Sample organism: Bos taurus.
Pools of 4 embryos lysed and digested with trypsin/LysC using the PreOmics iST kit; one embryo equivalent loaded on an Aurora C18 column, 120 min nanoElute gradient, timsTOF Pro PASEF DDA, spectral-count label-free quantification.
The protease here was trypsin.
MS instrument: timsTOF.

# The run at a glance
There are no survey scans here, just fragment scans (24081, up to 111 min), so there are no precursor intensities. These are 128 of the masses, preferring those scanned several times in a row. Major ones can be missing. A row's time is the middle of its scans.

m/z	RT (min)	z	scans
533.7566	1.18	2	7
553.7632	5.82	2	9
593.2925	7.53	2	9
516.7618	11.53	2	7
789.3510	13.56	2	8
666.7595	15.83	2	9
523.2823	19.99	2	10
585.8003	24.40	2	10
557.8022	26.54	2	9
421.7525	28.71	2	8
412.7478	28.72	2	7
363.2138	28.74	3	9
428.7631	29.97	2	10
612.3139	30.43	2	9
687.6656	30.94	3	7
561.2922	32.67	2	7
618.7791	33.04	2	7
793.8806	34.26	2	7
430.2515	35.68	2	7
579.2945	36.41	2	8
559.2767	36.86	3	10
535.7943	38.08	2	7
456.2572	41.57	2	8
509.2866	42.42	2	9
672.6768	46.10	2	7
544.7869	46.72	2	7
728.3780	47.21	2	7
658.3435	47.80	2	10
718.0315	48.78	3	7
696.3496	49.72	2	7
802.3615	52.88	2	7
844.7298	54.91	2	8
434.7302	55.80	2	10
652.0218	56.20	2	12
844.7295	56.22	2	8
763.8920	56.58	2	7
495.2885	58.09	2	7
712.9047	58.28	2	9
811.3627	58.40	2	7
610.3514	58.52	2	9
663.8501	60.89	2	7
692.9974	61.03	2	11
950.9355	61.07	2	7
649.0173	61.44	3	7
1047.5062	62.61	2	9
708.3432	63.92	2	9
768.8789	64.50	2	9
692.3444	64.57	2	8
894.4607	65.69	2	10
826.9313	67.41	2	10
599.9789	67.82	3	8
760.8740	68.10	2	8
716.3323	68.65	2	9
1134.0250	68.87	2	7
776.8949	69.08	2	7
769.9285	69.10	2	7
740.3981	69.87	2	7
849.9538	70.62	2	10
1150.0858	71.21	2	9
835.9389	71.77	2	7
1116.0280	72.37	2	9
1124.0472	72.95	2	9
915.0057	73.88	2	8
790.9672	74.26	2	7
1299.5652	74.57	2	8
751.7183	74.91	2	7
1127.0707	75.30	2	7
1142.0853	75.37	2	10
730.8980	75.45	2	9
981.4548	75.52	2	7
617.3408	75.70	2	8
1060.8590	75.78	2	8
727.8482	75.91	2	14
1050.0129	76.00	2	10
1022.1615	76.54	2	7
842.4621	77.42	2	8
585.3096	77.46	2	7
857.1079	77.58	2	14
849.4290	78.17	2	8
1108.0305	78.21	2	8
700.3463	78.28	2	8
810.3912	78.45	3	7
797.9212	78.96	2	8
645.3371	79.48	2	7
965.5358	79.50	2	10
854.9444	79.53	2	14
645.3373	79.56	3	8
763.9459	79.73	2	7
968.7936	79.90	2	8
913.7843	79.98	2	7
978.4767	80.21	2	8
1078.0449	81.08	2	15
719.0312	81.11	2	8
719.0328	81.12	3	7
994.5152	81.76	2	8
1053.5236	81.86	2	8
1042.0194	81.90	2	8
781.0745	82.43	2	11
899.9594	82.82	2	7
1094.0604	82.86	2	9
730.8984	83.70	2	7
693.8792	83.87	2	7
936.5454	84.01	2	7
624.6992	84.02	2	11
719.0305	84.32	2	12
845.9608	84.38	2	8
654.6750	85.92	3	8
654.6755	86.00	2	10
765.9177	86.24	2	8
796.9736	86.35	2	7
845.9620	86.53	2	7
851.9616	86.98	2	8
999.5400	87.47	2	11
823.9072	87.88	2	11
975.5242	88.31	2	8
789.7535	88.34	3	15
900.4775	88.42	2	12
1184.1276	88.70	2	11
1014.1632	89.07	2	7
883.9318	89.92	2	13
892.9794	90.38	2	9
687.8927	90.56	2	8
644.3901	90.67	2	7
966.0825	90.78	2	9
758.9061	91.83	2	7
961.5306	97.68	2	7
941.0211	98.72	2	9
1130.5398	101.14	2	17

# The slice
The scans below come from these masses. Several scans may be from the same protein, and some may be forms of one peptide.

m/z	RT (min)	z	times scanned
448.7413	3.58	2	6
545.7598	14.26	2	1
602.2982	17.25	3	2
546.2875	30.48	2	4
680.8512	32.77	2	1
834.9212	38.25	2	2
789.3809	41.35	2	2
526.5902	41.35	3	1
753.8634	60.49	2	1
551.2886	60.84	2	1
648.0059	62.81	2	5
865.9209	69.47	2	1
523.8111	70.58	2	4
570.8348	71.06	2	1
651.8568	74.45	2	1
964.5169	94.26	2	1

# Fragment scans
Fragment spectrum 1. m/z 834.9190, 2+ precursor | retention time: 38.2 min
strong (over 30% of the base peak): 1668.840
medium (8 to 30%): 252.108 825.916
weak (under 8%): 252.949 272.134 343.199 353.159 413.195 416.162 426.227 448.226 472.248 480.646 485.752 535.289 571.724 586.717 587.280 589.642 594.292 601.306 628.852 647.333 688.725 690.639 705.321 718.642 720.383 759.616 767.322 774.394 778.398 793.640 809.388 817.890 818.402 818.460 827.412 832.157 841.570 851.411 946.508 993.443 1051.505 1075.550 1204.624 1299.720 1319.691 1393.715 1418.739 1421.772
Peak identities: 818.460: y7, 946.508: y8, 1075.550: y9, 252.108: b2, 353.159: b3, 594.292: b5, 851.411: b7, 1051.505: b9, 1393.715: b12, 601.306: y5-NH3, 448.226: b4-H2O, 705.321: b6-H2O, 825.916: prec-H2O^2, 1668.840: prec
Ranked matches:
1) NHTLQEQVTQLTEK [0.90]

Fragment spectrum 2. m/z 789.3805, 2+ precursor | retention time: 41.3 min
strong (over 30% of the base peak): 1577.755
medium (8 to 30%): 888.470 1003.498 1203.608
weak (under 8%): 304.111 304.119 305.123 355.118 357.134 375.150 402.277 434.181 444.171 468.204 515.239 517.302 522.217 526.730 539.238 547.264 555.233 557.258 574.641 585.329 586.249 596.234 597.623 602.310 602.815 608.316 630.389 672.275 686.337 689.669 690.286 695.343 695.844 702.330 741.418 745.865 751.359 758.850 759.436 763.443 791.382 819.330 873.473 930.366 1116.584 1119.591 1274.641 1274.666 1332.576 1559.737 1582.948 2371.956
Peak identities: 402.277: y3, 517.302: y4, 630.389: y5, 759.436: y6, 888.470: y7, 1003.498: y8, 1116.584: y9, 1203.608: y10, 602.310: y10^2, 1274.666: y11, 695.343: y12^2, 745.865: y13^2, 304.111: b3, 375.150: b4, 690.286: b7, 819.330: b8, 1332.576: b12, 741.418: y6-H2O, 686.337: y12-H2O^2, 357.134: b4-H2O, 444.171: b5-H2O, 557.258: b6-H2O, 672.275: b7-H2O, 930.366: b9-H2O, 1577.755: prec, 602.815: y10^2 isotope
Ranked matches:
1) STDASLDEELDRVK [0.99]

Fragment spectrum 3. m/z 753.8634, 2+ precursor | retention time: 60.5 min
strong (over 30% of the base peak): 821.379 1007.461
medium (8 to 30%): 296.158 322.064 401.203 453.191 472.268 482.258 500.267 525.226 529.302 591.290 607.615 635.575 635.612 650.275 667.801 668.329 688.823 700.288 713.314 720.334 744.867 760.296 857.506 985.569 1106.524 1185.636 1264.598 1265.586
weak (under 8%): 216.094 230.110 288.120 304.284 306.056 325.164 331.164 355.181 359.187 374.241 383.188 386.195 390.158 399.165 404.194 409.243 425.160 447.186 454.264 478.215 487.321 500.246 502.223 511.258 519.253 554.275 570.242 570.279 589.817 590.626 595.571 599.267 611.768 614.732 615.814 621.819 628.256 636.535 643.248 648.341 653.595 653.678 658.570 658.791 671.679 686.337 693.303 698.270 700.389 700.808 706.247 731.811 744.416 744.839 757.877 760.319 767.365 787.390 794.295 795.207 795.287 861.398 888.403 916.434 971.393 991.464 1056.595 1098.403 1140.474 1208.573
Peak identities: 478.215: y4, 591.290: y5, 720.334: y6, 821.379: y7, 1007.461: y8, 1106.524: y9, 1264.598: y11, 401.203: b4, 500.267: b5, 686.337: b6, 787.390: b7, 916.434: b8, 383.188: b4-H2O, 482.258: b5-H2O, 668.329: b6-H2O, 744.867: prec-H2O^2
Ranked matches:
1) LEGTVWTEIDDTK [0.99]

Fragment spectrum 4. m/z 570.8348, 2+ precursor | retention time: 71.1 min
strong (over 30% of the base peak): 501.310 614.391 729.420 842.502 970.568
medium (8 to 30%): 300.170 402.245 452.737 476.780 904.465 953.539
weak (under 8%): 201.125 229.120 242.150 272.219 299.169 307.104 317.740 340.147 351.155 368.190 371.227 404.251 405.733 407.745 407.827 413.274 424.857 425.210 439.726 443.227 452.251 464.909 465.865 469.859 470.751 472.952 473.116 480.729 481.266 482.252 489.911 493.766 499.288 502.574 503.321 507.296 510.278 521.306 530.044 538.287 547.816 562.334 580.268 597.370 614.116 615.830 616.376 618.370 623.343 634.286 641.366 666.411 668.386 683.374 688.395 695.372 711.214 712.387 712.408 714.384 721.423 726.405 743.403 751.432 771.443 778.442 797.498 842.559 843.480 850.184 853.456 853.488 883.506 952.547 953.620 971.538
Peak identities: 402.245: y3, 501.310: y4, 614.391: y5, 729.420: y6, 842.502: y7, 970.568: y8, 299.169: b3, 597.370: y5-NH3, 712.387: y6-NH3, 952.547: y8-H2O, 953.539: y8-NH3, 476.780: y8-H2O^2, 623.343: b6-NH3, 721.423: b7-H2O, 242.150: int. LQ
Ranked matches:
1) GLQLDLVNIR [0.99]

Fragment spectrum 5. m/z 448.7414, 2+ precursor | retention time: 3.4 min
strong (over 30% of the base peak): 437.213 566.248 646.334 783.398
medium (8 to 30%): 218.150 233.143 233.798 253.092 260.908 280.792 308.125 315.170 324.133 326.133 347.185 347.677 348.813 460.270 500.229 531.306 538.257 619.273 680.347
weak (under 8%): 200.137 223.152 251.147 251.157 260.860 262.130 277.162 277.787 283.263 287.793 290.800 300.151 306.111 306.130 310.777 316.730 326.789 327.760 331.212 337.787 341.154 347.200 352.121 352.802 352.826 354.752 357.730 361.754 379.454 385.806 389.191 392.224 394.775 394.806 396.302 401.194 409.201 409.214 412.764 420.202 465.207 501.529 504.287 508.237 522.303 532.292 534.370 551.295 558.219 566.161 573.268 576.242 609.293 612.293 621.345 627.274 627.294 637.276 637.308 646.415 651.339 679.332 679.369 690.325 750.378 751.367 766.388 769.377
Peak identities: 218.150: y2, 347.185: y3, 460.270: y4, 531.306: y5, 646.334: y6, 783.398: y7, 251.147: b2, 437.213: b4, 679.332: b6, 750.378: b7, 200.137: y2-H2O, 766.388: y7-NH3, 233.143: b2-H2O, 532.292: b5-H2O, 223.152: a2, 409.214: a4, 651.339: a6, 300.151: int. DAL
Ranked matches:
1) LHDALEAK [0.99]

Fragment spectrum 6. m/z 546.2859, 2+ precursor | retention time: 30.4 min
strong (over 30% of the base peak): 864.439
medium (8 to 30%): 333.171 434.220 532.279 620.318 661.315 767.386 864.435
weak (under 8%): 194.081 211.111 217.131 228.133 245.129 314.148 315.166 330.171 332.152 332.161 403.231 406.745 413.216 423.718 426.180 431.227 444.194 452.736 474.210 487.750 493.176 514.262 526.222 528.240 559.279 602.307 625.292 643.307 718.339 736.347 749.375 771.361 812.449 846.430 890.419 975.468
Peak identities: 333.171: y3, 434.220: y4, 620.318: y6, 767.386: y7, 864.439: y8, 228.133: b2, 559.279: b5, 315.166: y3-H2O, 602.307: y6-H2O, 749.375: y7-H2O, 846.430: y8-H2O, 423.718: y8-H2O^2, 975.468: y9-NH3, 487.750: y9-H2O^2, 431.227: int. PFSV, 661.315: int. PFSVTE
Ranked matches:
1) VQPFSVTEGK [0.99]

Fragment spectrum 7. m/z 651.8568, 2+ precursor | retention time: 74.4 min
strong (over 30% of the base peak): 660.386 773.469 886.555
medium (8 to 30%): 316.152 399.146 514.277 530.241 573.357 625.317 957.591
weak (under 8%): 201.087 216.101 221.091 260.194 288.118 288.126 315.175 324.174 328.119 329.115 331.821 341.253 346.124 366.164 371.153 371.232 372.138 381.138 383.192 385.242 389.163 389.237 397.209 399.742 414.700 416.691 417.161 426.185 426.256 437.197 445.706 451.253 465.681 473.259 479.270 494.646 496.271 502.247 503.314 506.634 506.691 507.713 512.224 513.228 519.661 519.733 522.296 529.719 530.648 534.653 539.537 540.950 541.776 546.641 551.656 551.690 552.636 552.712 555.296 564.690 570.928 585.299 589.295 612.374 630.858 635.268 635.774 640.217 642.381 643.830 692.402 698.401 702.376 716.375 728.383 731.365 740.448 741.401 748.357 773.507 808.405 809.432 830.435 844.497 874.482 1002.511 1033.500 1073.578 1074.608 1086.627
Peak identities: 260.194: y2, 389.237: y3, 573.357: y5, 660.386: y6, 773.469: y7, 886.555: y8, 957.591: y9, 1086.627: y10, 346.124: b3, 417.161: b4, 530.241: b5, 371.232: y3-H2O, 642.381: y6-H2O, 399.146: b4-H2O, 512.224: b5-H2O, 625.317: b6-H2O, 389.163: a4, 502.247: a5, 201.087: int. EA, 288.118: int. SEA, 385.242: int. ALLS
Ranked matches:
1) ESEALLSALELK [0.99]

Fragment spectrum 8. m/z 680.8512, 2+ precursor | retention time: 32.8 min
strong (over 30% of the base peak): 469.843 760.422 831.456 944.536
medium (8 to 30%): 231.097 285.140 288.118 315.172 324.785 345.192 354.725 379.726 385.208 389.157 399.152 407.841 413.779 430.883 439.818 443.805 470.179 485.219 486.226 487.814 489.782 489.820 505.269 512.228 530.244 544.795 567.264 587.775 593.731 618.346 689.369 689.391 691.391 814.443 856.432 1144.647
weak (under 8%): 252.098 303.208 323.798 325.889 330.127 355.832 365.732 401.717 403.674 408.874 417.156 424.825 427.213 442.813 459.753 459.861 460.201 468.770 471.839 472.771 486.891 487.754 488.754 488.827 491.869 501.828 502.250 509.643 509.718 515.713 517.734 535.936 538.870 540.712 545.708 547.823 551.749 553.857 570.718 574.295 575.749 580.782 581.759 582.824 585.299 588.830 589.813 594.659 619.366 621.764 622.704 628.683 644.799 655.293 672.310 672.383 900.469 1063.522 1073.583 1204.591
Peak identities: 303.208: y2, 505.269: y4, 618.346: y5, 689.391: y6, 345.192: y6^2, 760.422: y7, 831.456: y8, 944.536: y9, 472.771: y9^2, 1073.583: y10, 1144.647: y11, 288.118: b3, 417.156: b4, 530.244: b5, 672.310: b7, 856.432: b9, 814.443: y8-NH3, 399.152: b4-H2O, 512.228: b5-H2O, 585.299: b12-NH3^2, 330.127: int. EAE
Ranked matches:
1) SEAELAAALSDKR [0.99]

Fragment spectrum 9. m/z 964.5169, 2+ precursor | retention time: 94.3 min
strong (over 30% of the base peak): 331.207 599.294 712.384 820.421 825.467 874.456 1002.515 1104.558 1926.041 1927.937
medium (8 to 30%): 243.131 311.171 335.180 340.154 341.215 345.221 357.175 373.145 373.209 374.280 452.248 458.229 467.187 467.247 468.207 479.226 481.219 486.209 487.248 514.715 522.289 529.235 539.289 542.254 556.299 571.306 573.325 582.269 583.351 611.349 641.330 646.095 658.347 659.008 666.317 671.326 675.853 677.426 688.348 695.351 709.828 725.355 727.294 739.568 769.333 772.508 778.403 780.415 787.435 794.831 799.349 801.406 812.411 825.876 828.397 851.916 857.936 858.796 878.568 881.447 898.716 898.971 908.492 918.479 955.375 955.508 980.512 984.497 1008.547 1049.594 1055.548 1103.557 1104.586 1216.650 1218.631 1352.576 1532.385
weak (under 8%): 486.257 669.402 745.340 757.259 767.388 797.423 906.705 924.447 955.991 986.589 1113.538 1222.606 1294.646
Peak identities: 331.207: y3, 573.325: y5, 688.348: y6, 787.435: y7, 874.456: y8, 1002.515: y9, 1103.557: y10, 1216.650: y11, 357.175: b3, 486.209: b4, 599.294: b5, 712.384: b6, 825.467: b7, 556.299: y5-NH3, 671.326: y6-NH3, 984.497: y9-H2O, 340.154: b3-NH3, 468.207: b4-H2O, 582.269: b5-NH3, 695.351: b6-NH3, 908.492: b8-H2O, 571.306: a5, 955.508: prec-H2O^2, 955.991: prec-NH3^2
Ranked matches:
1) ENLELILTQSVDELGVR [0.98]

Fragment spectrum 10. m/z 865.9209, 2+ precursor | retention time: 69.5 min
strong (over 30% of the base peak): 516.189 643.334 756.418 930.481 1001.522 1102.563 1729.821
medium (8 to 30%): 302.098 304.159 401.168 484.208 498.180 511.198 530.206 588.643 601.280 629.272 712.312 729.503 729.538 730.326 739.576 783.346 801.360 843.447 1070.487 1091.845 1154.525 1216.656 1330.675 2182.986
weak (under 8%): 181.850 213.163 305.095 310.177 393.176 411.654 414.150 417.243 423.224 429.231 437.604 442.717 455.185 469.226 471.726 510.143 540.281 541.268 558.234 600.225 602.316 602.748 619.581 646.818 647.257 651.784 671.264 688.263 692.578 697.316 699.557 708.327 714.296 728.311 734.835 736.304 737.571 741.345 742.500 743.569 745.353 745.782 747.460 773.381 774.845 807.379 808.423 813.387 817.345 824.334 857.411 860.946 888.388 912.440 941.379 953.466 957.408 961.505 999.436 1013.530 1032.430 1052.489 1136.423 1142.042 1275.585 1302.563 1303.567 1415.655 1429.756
Peak identities: 304.159: y2, 417.243: y3, 643.334: y5, 756.418: y6, 843.447: y7, 930.481: y8, 1001.522: y9, 1102.563: y10, 1330.675: y12, 1429.756: y13, 302.098: b3, 401.168: b4, 516.189: b5, 629.272: b6, 730.326: b7, 801.360: b8, 888.388: b9, 498.180: b5-H2O, 712.312: b7-H2O, 783.346: b8-H2O, 957.408: b10-H2O, 1070.487: b11-H2O, 601.280: a6, 857.411: prec-NH3^2, 429.231: int. VDIT, 469.226: int. PELE
Ranked matches:
1) DGEVDITASSIPELER [0.99]

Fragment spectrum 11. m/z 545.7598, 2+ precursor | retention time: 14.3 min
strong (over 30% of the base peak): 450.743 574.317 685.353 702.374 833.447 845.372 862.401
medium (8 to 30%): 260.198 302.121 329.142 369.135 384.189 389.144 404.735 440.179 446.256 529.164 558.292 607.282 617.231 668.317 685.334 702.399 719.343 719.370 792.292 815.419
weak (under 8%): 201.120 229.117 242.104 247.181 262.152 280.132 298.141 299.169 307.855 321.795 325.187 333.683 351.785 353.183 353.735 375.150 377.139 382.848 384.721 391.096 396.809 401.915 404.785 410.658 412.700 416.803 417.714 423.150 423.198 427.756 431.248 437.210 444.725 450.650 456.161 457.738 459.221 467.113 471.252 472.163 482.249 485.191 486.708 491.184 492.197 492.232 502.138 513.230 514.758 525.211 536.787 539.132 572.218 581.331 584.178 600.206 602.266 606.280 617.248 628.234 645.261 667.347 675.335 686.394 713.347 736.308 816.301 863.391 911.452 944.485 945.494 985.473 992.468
Peak identities: 446.256: y4, 574.317: y5, 702.374: y6, 862.401: y7, 229.117: b2, 389.144: b3, 645.261: b5, 685.353: y6-NH3, 845.372: y7-NH3, 423.198: y7-NH3^2, 628.234: b5-NH3, 201.120: a2, 329.142: int. QEA
Ranked matches:
1) DLC(cam)QQEAVK [0.98]

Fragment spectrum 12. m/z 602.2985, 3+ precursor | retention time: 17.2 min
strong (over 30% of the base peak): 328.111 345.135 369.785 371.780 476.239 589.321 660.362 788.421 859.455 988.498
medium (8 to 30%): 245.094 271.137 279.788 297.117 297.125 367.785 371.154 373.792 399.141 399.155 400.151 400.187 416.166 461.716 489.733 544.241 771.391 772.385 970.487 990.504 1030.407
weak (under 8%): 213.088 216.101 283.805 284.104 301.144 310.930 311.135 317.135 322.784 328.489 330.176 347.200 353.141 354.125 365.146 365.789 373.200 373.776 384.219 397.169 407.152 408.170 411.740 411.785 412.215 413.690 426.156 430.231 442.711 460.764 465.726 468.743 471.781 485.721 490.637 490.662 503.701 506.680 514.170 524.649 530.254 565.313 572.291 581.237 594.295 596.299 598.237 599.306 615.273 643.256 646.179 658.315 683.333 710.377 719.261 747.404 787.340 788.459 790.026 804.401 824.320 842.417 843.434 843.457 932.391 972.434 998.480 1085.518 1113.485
Peak identities: none made
Ranked matches: no reliable match

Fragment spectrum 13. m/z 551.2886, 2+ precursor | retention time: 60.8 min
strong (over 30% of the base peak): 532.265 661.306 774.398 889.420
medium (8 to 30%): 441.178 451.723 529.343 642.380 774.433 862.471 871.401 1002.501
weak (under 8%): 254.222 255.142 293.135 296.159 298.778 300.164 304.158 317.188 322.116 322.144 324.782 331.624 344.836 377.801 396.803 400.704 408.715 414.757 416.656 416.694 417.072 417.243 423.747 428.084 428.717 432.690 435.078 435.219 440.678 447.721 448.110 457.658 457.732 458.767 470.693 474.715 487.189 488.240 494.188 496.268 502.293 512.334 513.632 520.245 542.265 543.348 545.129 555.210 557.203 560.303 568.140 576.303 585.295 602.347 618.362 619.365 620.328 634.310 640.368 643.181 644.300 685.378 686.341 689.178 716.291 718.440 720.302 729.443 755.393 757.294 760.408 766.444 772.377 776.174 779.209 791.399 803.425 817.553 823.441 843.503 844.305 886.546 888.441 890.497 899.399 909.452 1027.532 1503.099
Peak identities: 304.158: y2, 417.243: y3, 532.265: y4, 661.306: y5, 774.398: y6, 889.420: y7, 1002.501: y8, 871.401: y7-H2O, 909.452: b8-H2O
Ranked matches:
1) VLDLEDLER [0.99]

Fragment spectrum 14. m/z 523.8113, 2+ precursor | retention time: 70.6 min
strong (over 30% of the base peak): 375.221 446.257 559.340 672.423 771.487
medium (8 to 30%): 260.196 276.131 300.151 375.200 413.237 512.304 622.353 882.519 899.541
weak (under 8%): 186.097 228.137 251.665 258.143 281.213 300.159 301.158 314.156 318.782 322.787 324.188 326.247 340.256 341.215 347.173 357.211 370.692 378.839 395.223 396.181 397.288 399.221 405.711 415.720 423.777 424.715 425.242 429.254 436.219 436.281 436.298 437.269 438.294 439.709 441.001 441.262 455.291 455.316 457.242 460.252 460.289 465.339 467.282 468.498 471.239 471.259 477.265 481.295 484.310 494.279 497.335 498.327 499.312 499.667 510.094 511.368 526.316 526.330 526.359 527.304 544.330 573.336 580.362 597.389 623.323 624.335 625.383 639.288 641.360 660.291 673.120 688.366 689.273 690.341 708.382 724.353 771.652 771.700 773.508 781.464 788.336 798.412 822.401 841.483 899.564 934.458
Peak identities: 260.196: y2, 375.221: y3, 446.257: y4, 559.340: y5, 672.423: y6, 771.487: y7, 899.541: y8, 276.131: b2, 375.200: b3, 357.211: y3-H2O, 882.519: y8-NH3, 471.259: b4-NH3, 300.151: int. LAD, 341.215: int. QVL, 413.237: int. LLAD
Ranked matches:
1) FQVLLADLK [0.99]

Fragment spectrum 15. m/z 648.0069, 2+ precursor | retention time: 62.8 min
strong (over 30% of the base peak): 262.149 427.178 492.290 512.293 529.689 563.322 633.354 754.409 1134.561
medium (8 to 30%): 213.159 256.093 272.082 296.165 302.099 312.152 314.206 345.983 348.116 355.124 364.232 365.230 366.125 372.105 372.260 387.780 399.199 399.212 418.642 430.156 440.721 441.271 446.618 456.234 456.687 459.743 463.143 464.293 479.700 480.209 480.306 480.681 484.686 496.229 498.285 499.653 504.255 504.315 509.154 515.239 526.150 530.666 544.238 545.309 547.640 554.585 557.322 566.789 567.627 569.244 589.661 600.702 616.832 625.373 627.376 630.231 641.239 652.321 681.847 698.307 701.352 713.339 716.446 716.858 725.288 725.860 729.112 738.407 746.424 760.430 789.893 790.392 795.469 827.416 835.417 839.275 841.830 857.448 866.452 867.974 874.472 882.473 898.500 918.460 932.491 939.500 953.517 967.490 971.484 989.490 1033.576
Peak identities: none made
Ranked matches: no peptide assigned

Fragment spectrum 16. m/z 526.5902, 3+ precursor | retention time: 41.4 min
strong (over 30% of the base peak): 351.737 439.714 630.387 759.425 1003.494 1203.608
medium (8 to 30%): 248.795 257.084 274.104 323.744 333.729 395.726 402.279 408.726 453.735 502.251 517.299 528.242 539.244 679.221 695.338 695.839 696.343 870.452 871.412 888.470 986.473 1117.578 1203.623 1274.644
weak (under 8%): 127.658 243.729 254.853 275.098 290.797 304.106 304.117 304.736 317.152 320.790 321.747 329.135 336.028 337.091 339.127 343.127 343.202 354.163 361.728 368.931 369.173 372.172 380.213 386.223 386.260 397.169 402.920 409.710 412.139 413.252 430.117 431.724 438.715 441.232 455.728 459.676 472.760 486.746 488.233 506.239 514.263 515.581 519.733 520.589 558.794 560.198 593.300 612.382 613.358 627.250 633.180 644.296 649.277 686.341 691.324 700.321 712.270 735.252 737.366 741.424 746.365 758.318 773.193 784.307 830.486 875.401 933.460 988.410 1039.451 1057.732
Same neutral mass as scan 2, in a different charge state and at about the same time. The peaks in common include scan 2's y4, y5, y6, y7, y8, y10, y11 and y12^2.
Peak identities: 402.279: y3, 517.299: y4, 630.387: y5, 759.425: y6, 888.470: y7, 1003.494: y8, 502.251: y8^2, 558.794: y9^2, 1203.608: y10, 1274.644: y11, 695.338: y12^2, 612.382: y5-H2O, 613.358: y5-NH3, 741.424: y6-H2O, 870.452: y7-H2O, 986.473: y8-NH3, 593.300: y10-H2O^2, 686.341: y12-H2O^2, 520.589: prec-H2O^3, 354.163: int. EEL-H2O, 372.172: int. EEL, 695.839: y12^2 isotope, 696.343: y12^2 2nd isotope
Ranked matches:
1) STDASLDEELDRVK [0.99]

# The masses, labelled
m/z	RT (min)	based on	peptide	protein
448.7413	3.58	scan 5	LHDALEAK	Fumarate hydratase, mitochondrial (Q148D3)
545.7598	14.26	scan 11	DLC(cam)QQEAVK	PDIA5
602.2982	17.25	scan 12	not assigned	-
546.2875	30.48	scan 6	VQPFSVTEGK	LAMP2
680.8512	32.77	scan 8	SEAELAAALSDKR	LMNB2
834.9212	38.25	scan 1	NHTLQEQVTQLTEK	EEA1
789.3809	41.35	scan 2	STDASLDEELDRVK	STOML2
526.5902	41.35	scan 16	STDASLDEELDRVK	STOML2
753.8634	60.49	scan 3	LEGTVWTEIDDTK	DAAM1
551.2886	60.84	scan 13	VLDLEDLER	DAAM1
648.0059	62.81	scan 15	not assigned	-
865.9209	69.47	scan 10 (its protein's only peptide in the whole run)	DGEVDITASSIPELER	BAZ2A (rests on one peptide)
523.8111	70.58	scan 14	FQVLLADLK	COMMD4
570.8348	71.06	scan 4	GLQLDLVNIR	CENPF
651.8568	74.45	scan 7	ESEALLSALELK	CENPF
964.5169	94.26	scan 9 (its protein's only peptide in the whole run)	ENLELILTQSVDELGVR	MRPL9 (rests on one peptide)

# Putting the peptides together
- Scans 3 and 13: 2 peptides of Disheveled-associated activator of morphogenesis 1 (DAAM1, A0A3Q1MPI7). These scans cover residues 659-671 and 675-683 of its 1104 residues.
- Scans 4 and 7: 2 peptides of Centromere protein F (CENPF, A0AAA9SYD6). These scans cover residues 639-650 and 2390-2399 of its 3304 residues.